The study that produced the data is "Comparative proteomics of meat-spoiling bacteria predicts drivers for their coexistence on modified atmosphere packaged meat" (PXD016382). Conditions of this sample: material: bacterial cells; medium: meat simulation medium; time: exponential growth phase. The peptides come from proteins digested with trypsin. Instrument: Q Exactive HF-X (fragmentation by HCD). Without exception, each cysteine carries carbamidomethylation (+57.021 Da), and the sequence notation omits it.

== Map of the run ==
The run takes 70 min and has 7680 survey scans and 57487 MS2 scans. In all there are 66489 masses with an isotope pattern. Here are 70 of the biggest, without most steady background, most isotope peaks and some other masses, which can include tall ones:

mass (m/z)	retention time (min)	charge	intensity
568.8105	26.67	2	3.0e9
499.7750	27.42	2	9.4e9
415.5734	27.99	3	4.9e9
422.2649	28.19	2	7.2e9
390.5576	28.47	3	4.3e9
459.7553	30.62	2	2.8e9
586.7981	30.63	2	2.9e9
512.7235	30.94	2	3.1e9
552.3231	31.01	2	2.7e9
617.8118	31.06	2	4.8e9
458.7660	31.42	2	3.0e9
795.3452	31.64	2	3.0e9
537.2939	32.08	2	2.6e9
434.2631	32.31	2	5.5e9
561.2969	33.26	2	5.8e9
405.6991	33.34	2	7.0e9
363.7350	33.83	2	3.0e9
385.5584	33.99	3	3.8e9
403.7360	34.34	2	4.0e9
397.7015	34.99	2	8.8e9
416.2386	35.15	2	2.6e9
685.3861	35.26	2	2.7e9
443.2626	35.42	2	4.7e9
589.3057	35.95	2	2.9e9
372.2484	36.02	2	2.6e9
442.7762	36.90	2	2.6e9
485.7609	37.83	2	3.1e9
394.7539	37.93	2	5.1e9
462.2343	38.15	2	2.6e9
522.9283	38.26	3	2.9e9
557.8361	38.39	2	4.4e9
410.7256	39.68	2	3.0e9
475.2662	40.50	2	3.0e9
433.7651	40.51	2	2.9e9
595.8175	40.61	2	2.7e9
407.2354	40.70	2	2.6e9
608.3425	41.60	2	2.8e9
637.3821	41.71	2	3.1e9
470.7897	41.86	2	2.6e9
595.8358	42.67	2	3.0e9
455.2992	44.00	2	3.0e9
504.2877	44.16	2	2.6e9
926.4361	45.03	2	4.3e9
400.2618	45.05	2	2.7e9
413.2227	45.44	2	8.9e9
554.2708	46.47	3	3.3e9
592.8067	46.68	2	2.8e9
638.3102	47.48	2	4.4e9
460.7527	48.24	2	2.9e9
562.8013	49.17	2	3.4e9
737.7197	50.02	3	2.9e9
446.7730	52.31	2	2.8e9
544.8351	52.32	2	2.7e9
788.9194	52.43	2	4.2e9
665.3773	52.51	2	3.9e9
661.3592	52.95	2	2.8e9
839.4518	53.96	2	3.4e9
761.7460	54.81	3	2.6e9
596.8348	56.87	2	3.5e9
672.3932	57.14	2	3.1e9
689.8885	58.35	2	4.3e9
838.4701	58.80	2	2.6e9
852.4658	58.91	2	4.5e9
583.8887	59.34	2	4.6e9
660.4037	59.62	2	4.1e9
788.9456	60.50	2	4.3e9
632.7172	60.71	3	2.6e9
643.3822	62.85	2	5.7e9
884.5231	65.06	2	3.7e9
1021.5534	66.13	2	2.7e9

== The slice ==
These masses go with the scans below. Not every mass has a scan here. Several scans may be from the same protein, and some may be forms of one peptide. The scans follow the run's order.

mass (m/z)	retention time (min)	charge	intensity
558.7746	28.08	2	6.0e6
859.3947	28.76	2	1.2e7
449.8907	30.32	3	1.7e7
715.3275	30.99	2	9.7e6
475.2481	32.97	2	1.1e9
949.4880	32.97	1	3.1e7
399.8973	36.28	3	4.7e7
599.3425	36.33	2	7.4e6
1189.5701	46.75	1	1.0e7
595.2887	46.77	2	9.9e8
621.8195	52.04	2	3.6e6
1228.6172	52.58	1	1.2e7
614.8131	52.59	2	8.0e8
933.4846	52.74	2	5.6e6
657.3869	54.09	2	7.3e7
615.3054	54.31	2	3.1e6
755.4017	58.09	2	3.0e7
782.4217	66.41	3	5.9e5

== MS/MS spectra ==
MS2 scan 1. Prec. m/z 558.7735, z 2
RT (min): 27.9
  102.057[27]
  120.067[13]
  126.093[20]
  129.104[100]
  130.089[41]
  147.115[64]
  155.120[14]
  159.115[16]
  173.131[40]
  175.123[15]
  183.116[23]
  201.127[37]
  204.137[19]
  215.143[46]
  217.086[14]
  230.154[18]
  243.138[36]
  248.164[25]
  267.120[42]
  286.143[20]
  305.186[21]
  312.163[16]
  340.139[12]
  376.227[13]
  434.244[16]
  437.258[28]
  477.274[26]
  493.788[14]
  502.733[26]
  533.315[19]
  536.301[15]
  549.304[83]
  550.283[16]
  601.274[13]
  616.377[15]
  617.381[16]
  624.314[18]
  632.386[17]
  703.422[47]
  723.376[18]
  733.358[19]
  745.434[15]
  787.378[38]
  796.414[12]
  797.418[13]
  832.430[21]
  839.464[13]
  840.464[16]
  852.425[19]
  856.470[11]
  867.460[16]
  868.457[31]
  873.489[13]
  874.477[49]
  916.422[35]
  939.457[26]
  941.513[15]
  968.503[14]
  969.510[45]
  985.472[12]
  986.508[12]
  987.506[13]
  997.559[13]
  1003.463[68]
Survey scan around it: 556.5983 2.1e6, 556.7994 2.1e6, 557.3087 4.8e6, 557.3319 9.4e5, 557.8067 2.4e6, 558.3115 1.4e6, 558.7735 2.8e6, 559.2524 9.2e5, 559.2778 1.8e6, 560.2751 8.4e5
Labelled peaks: 102.057 immonium E | 129.104 y1-H2O | 130.089 y1-NH3 | 147.115 y1 | 173.131 a2 | 183.116 b2-H2O | 201.127 b2 | 204.137 y2 | 305.186 y3 | 312.163 b3-H2O | 376.227 y4 | 477.274 y5 | 624.314 y6 | 723.376 y7-CH4SO | 787.378 y7 | 852.425 y8-CH4SO | 916.422 y8 | 939.457 y9-CH4SO | 1003.463 y9
Plausible peptides: {"LSEYM(+15.99)TATGK": "99%"}

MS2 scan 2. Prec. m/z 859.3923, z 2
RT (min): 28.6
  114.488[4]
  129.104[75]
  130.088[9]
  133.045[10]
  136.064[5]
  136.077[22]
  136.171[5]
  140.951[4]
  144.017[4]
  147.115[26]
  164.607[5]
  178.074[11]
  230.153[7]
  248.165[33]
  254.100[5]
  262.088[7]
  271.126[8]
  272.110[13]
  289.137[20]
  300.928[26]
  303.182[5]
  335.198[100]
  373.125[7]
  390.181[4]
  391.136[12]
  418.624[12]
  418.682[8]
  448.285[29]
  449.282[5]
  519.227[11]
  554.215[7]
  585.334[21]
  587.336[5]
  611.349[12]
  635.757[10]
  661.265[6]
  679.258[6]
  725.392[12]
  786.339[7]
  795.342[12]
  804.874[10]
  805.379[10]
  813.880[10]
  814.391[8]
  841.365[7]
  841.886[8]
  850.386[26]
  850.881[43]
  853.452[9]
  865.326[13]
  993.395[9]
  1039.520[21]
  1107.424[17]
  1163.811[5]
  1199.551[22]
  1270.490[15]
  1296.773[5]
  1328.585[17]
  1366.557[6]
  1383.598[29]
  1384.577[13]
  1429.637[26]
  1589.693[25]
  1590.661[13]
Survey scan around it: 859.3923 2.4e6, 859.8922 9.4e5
Labelled peaks: 129.104 y1-H2O | 130.088 y1-NH3 | 133.045 immonium C(cam) | 136.077 immonium Y | 147.115 y1 | 230.153 y2-H2O | 248.165 y2 | 262.088 internal CT | 271.126 b2-H2O | 272.110 b2-NH3 | 289.137 b2 | 335.198 y3 | 373.125 internal CTE-H2O | 390.181 b3 | 391.136 internal CTE | 448.285 y4 | 519.227 b4 | 554.215 b9²⁺ | 611.349 y5 | 635.757 b10²⁺ | 679.258 b5 | 725.392 y6 | 786.339 b13²⁺ | 795.342 y13²⁺ | 850.386 prec-H2O²⁺ | 850.881 prec-NH3²⁺ | 853.452 y7 | 865.326 b7 | 993.395 b8 | 1039.520 y9 | 1107.424 b9 | 1199.551 y10 | 1270.490 b10 | 1328.585 y11 | 1366.557 b11-NH3 | 1383.598 b11 | 1429.637 y12 | 1589.693 y13
Plausible peptides: {"KCTECGEQNYISTK": "99%"}

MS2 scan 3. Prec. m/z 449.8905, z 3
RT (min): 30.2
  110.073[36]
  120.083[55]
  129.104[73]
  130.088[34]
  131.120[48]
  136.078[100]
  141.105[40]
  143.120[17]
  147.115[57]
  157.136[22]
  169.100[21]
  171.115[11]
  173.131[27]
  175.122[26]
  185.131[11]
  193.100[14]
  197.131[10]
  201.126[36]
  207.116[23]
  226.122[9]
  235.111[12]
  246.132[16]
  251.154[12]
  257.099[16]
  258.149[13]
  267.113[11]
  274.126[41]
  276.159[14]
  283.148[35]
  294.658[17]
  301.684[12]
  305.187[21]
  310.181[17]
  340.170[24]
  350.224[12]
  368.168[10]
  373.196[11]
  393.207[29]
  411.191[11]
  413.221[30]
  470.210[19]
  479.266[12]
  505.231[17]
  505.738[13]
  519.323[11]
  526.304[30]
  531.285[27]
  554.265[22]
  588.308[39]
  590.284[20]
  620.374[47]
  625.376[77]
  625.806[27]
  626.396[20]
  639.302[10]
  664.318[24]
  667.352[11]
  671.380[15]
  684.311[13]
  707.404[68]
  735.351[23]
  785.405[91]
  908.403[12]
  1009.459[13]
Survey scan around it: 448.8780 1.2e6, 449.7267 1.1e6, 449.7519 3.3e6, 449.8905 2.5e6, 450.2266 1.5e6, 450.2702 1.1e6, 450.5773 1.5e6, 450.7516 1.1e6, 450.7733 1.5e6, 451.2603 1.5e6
Labelled peaks: 110.073 immonium H | 129.104 y1-H2O | 130.088 y1-NH3 | 136.078 immonium Y | 141.105 a2 | 147.115 y1 | 169.100 b2 | 226.122 b3 | 310.181 y2 | 411.191 y6²⁺ | 470.210 b9²⁺ | 505.231 y8²⁺ | 590.284 y10²⁺ | 625.806 y11²⁺ | 684.311 y5 | 908.403 y7 | 1009.459 y8
Plausible peptides: {"PAGITSHDCVYK": "99%"}

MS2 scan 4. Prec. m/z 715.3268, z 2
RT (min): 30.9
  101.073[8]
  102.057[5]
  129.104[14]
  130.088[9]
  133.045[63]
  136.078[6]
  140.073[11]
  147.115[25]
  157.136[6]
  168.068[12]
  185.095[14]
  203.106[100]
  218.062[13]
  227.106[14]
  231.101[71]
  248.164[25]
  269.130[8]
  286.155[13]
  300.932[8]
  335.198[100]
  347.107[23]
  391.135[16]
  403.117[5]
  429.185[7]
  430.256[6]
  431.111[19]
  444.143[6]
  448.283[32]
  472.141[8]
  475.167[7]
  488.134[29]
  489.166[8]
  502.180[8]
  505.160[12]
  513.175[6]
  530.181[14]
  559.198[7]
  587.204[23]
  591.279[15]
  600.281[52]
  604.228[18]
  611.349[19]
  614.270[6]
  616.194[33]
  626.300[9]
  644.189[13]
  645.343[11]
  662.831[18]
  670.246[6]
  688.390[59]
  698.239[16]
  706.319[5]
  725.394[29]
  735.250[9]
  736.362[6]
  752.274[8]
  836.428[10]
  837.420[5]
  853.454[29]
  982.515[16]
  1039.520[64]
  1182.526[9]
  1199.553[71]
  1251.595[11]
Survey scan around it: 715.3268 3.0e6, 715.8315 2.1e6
Relative to scan 2, this peptide measures about 288.13 Da lighter. Shared peaks include scan 2's y2, y3, y4, y5, y6, y7, y9 and y10. Moved by the same mass: that scan's b4 to 231.101 (b2 here), b5 to 391.135 (b3 here).
Labelled peaks: 101.073 immonium Q | 102.057 immonium E | 129.104 y1-H2O | 130.088 y1-NH3 | 133.045 immonium C(cam) | 136.078 immonium Y | 147.115 y1 | 203.106 a2 | 218.062 internal CG | 231.101 b2 | 248.164 y2 | 335.198 y3 | 347.107 internal ECG | 391.135 b3 | 448.283 y4 | 475.167 internal CGEQ | 591.279 y10-H2O²⁺ | 600.281 y10²⁺ | 611.349 y5 | 706.319 prec-H2O²⁺ | 725.394 y6 | 836.428 y7-NH3 | 853.454 y7 | 1039.520 y9 | 1182.526 y10-NH3 | 1199.553 y10
Plausible peptides: {"TECGEQNYISTK": "99%"}

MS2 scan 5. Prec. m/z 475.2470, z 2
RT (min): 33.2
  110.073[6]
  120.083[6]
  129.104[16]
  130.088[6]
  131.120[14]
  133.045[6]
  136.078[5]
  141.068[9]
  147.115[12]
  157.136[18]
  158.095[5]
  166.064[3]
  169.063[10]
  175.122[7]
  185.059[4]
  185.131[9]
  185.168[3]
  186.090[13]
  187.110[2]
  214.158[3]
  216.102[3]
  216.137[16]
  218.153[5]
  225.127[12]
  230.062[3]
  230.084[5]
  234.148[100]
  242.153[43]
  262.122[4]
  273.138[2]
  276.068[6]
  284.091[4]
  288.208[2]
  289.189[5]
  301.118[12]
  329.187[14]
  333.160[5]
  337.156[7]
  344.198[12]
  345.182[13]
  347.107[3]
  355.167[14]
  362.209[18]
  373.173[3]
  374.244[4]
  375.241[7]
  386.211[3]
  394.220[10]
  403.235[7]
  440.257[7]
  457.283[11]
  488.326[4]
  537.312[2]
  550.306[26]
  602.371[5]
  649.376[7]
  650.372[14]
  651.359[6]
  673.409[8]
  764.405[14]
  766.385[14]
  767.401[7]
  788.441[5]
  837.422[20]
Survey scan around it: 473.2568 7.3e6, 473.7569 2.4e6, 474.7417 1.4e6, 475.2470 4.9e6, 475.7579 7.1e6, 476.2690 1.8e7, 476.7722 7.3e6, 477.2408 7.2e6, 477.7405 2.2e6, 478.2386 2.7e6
Labelled peaks: 120.083 immonium F | 129.104 y1-H2O | 130.088 y1-NH3 | 147.115 y1 | 158.095 a2 | 169.063 b2-NH3 | 186.090 b2 | 218.153 y2 | 284.091 b3-NH3 | 289.189 y3 | 301.118 b3 | 333.160 internal FNA | 386.211 y4-NH3 | 403.235 y4 | 550.306 y5 | 649.376 y6 | 764.405 y7
Plausible peptides: {"ANDVFNAAK": "99%"}

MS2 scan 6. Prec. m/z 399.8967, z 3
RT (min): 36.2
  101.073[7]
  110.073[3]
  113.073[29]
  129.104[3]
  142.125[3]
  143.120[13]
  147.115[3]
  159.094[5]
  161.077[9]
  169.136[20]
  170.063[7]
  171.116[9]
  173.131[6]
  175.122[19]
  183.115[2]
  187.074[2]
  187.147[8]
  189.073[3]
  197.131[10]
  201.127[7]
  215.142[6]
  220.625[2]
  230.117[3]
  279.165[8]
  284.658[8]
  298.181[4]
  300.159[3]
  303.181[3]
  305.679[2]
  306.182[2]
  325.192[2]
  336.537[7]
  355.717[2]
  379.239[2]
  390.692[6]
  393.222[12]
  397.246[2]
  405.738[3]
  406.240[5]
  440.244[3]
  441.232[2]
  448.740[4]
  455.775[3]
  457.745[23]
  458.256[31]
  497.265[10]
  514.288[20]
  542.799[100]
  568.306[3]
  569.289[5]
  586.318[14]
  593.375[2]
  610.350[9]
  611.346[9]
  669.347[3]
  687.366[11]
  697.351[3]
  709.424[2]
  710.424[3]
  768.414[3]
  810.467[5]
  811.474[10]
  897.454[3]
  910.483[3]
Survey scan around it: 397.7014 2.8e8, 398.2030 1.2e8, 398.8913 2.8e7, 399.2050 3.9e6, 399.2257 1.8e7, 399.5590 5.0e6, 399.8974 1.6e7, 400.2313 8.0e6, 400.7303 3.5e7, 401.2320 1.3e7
Labelled peaks: 143.120 a2 | 171.116 b2 | 175.122 y1 | 279.165 y4²⁺ | 300.159 internal GIE | 393.222 y6²⁺ | 448.740 y7-H2O²⁺ | 457.745 y7²⁺ | 514.288 y8²⁺ | 542.799 y9²⁺ | 669.347 y5-NH3 | 768.414 y6-NH3 | 897.454 y7-NH3
Plausible peptides: {"LGIEVERPER": "99%"}
Probable second peptide in the scan: GMPVTVIGHQR (3+, m/z 398.89): 189.073 b2 | 303.181 y2 | 440.244 y3 | 497.265 y4 | 610.350 y5 | 709.424 y6 | 810.467 y7

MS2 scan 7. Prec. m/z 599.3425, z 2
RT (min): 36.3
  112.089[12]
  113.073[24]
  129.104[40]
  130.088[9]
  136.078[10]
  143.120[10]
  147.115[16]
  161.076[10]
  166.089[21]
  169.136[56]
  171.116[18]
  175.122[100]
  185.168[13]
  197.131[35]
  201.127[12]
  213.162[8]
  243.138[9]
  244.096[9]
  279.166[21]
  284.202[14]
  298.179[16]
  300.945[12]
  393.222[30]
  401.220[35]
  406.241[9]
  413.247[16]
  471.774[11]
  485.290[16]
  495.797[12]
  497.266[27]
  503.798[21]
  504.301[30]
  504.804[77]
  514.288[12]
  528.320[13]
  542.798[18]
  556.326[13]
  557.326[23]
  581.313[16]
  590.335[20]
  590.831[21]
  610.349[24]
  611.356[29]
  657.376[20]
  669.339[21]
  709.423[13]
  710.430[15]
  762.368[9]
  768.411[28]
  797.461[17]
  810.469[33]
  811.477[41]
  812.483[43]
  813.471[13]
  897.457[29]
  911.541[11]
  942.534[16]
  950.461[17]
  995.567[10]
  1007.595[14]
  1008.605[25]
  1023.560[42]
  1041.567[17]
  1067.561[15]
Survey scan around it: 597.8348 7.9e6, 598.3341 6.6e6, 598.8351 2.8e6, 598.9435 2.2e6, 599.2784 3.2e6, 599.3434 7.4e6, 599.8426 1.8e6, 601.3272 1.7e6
Same neutral mass as scan 6, at another charge and at about the same time. Shared peaks include that scan's b2, y1, y6²⁺, y8²⁺ and y9²⁺.
Labelled peaks: 112.089 immonium R-NH3 | 143.120 a2 | 171.116 b2 | 175.122 y1 | 284.202 b3 | 393.222 y6²⁺ | 401.220 y3 | 413.247 b4 | 514.288 y8²⁺ | 542.798 y9²⁺ | 557.326 y4 | 590.335 prec-H2O²⁺ | 590.831 prec-NH3²⁺ | 669.339 y5-NH3 | 768.411 y6-NH3 | 797.461 b7 | 897.457 y7-NH3 | 995.567 a9 | 1023.560 b9 | 1067.561 y9-NH3
Plausible peptides: {"LGIEVERPER": "99%"}
Probable second peptide in the scan: GMPVTVIGHQR (2+, m/z 597.83): 497.266 y4 | 610.349 y5 | 709.423 y6 | 810.469 y7

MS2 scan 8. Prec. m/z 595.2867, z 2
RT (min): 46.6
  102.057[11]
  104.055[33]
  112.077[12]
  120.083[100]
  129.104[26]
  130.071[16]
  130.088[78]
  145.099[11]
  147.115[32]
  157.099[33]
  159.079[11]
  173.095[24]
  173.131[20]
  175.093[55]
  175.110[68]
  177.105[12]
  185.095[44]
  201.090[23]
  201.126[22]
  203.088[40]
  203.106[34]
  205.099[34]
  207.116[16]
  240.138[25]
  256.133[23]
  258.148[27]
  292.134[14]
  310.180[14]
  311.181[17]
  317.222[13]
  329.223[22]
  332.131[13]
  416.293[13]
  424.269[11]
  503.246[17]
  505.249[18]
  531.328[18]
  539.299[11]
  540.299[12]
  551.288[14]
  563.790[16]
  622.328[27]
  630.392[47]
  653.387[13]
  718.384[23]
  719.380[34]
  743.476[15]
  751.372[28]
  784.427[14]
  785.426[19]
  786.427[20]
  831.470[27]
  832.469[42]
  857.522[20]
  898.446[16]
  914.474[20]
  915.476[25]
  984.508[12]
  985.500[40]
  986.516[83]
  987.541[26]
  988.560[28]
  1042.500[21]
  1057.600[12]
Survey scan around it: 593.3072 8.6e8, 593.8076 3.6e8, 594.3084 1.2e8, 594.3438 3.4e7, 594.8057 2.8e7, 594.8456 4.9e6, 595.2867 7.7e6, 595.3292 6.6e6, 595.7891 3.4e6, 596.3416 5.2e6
Labelled peaks: 102.057 immonium E | 120.083 immonium F | 129.104 y1-H2O | 130.088 y1-NH3 | 147.115 y1 | 177.105 a2 | 205.099 b2 | 258.148 y2-H2O | 292.134 b3 | 551.288 y4 | 622.328 y5 | 751.372 y6 | 898.446 y7 | 1042.500 y9
Plausible peptides: {"FGSFEAFQEK": "99%"}

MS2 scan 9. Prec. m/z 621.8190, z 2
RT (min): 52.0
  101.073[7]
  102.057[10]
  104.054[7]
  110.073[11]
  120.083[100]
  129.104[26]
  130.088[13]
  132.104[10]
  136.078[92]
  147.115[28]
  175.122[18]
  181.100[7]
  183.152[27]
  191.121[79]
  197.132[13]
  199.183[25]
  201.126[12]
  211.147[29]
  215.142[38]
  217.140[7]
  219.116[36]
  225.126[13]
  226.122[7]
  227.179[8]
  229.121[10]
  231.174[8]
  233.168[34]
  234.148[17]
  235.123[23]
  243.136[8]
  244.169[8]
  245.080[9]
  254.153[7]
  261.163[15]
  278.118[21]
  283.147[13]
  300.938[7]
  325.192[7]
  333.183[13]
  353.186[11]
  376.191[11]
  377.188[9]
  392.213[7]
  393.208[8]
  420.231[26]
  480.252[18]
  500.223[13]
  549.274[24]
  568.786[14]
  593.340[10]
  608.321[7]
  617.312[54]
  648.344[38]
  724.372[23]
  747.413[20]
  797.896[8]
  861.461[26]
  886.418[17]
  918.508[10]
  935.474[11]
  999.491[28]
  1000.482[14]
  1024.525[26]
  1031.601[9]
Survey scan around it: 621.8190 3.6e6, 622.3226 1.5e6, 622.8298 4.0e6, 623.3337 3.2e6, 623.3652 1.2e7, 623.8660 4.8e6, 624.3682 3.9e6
Labelled peaks: -
Plausible peptides: no confident match

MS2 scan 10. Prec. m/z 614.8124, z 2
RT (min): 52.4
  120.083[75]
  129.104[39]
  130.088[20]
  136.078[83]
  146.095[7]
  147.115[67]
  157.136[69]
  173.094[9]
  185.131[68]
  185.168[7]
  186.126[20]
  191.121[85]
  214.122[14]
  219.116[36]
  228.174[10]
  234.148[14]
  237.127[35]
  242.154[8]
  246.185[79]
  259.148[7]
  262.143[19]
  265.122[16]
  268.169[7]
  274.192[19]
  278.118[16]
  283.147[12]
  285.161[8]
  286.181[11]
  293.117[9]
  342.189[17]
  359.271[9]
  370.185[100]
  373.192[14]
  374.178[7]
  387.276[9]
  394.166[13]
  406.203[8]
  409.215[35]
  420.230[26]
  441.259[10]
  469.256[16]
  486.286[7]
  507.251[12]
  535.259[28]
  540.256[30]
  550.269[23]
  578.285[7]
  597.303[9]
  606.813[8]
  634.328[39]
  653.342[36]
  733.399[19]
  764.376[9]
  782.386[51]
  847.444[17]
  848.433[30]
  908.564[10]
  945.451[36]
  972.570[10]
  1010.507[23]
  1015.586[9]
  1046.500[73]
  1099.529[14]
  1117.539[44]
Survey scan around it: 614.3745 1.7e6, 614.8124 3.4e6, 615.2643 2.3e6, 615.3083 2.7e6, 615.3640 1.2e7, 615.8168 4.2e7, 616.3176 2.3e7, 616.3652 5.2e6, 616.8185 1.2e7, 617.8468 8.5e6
Labelled peaks: 120.083 immonium F | 129.104 y1-H2O | 130.088 y1-NH3 | 136.078 immonium Y | 147.115 y1 | 191.121 a2 | 219.116 b2 | 234.148 y2 | 420.230 y3 | 535.259 y4 | 634.328 y5 | 733.399 y6 | 847.444 y7 | 1010.507 y8
Plausible peptides: {"AFYNVVDWSK": "99%"}

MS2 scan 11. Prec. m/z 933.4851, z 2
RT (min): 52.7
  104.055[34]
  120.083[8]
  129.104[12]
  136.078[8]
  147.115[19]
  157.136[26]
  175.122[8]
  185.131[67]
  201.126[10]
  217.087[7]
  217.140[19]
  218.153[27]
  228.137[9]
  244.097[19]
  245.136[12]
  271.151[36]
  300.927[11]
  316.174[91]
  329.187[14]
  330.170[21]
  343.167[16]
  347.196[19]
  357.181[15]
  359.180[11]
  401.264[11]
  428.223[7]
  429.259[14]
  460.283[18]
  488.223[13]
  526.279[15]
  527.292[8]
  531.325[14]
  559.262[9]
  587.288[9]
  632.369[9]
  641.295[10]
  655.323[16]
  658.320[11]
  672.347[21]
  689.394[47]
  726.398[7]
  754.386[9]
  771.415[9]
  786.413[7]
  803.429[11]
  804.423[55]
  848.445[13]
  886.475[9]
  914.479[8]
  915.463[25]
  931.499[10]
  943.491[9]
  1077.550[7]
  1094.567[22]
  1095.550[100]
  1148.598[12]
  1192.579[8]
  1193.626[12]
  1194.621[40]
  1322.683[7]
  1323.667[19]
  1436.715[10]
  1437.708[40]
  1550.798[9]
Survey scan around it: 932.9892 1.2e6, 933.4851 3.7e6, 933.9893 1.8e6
Labelled peaks: -
Plausible peptides: no reliable match

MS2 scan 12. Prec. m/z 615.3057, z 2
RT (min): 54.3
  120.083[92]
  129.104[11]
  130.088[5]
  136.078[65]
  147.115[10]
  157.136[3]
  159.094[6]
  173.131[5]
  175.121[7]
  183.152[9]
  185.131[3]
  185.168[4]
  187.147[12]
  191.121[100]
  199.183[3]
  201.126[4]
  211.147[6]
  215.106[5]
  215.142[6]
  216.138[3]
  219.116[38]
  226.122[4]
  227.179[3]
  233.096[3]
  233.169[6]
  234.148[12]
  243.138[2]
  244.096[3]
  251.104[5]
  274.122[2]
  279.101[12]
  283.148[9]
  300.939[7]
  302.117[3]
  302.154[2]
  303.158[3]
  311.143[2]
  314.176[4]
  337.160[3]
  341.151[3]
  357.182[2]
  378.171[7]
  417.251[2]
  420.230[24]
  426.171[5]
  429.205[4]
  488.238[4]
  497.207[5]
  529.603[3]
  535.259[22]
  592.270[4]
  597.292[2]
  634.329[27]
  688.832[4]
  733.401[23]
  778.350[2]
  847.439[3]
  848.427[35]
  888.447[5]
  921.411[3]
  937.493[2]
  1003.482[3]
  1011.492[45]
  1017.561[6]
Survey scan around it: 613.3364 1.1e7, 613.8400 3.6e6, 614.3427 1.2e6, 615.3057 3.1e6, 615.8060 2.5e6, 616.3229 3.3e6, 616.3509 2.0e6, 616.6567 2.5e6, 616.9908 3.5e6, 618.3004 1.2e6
Relative to scan 10, the neutral mass is about 0.99 Da heavier. Recurring here: that scan's b2, y1, y2, y3, y4, y5 and y6. Moved by the same mass: scan 10's y7 to 848.427, y8 to 1011.492.
Labelled peaks: 120.083 immonium F | 129.104 y1-H2O | 130.088 y1-NH3 | 136.078 immonium Y | 147.115 y1 | 159.094 immonium W | 191.121 a2 | 215.106 internal N(+0.98)V | 216.138 y2-H2O | 219.116 b2 | 234.148 y2 | 251.104 internal YN(+0.98)-CO | 274.122 internal WS | 279.101 internal YN(+0.98) | 283.148 internal FY-CO | 302.117 internal DW | 311.143 internal FY | 314.176 internal N(+0.98)VV | 378.171 internal YN(+0.98)V | 420.230 y3 | 426.171 internal FYN(+0.98) | 429.205 internal N(+0.98)VVD | 497.207 b4 | 535.259 y4 | 634.329 y5 | 733.401 y6 | 848.427 y7 | 1011.492 y8
Plausible peptides: {"AFYN(+0.98)VVDWSK": "99%"}

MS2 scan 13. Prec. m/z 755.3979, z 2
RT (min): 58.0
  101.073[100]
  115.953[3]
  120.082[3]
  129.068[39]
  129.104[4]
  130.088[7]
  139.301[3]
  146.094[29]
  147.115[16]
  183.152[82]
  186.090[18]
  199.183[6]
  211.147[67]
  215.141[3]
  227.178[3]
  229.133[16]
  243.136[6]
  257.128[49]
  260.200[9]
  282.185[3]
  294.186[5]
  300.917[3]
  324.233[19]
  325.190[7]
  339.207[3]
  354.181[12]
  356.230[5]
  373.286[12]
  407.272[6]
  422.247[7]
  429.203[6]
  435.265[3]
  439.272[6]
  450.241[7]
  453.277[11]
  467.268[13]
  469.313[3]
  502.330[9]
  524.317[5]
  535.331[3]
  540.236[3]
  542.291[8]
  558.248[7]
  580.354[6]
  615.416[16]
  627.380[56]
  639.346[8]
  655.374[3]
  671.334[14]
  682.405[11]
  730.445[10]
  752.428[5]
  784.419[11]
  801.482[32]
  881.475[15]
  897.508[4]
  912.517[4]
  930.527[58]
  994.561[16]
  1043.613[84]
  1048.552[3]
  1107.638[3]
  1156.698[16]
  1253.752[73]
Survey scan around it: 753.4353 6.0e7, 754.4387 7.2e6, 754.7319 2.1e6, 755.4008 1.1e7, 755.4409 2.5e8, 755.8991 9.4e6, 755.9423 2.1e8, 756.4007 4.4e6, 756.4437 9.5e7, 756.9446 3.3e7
Labelled peaks: 120.082 immonium F | 130.088 y1-NH3 | 147.115 y1 | 1048.552 y9
Plausible peptides: {"FGGSICETLIDLGK": "60%"}

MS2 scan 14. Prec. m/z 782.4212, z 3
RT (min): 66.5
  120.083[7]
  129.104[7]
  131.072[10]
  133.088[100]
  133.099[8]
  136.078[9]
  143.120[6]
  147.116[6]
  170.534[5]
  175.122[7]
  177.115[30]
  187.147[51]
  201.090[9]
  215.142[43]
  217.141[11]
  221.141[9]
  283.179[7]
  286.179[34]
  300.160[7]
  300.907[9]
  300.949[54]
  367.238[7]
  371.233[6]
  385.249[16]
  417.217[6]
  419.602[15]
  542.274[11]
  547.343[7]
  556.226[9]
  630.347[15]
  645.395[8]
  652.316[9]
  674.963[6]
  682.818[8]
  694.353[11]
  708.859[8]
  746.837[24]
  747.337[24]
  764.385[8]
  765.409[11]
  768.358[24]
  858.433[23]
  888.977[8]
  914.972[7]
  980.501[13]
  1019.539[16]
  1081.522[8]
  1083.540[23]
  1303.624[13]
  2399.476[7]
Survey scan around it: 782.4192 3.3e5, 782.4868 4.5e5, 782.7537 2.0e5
Labelled peaks: 136.078 immonium Y | 175.122 y1 | 187.147 a2 | 215.142 b2 | 286.179 b3 | 300.160 internal LGE | 367.238 b4-H2O | 385.249 b4 | 542.274 y9²⁺ | 652.316 y11²⁺ | 708.859 y12²⁺ | 765.409 y13²⁺ | 858.433 y15²⁺ | 914.972 y16²⁺ | 980.501 y17²⁺ | 1019.539 y9-CH4SO | 1083.540 y9 | 1303.624 y11
Plausible peptides: {"TLAVMLGELLGYPAHM(+15.99)EDLVR as its M+1 isotope": "85%"}

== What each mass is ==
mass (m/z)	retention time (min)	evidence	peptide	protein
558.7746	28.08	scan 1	LSEYM(+15.99)TATGK	truB
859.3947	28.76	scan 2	KCTECGEQNYISTK	rpmG
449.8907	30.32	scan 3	PAGITSHDCVYK	truB
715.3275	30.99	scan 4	TECGEQNYISTK	rpmG
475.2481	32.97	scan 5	ANDVFNAAK	Superoxide dismutase (A0A291KH79)
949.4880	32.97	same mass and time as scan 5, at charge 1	ANDVFNAAK	Superoxide dismutase (A0A291KH79)
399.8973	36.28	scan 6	LGIEVERPER	truB
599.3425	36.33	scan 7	LGIEVERPER	truB
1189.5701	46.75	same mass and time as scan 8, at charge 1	FGSFEAFQEK	Superoxide dismutase (A0A291KH79)
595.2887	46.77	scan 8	FGSFEAFQEK	Superoxide dismutase (A0A291KH79)
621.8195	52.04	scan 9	no label	-
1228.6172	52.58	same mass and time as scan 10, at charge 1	AFYNVVDWSK	Superoxide dismutase (A0A291KH79)
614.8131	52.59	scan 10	AFYNVVDWSK	Superoxide dismutase (A0A291KH79)
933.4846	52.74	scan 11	no label	-
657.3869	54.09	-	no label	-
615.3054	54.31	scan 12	AFYN(+0.98)VVDWSK	Superoxide dismutase (A0A291KH79)
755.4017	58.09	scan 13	FGGSICETLIDLGK (uncertain)	ktrC, if the peptide is right
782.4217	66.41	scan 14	TLAVMLGELLGYPAHM(+15.99)EDLVR as its M+1 isotope	truB

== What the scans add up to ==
- Scans 1, 3, 6, 7 and 14: 4 peptides of tRNA pseudouridine synthase B (truB, A0A2X0QRZ1). These scans cover residues 10-21, 55-64, 134-143 and 179-199 of its 309 residues.
- Scans 2 and 4: 2 peptides of Large ribosomal subunit protein bL33 (rpmG, A0A1D2L7K7). These scans cover residues 8-21 of its 49 residues.
- Scans 5, 8, 10 and 12: 3 peptides of Superoxide dismutase (CNY62_09125, A0A291KH79). These scans cover residues 110-119 and 185-203 of its 203 residues.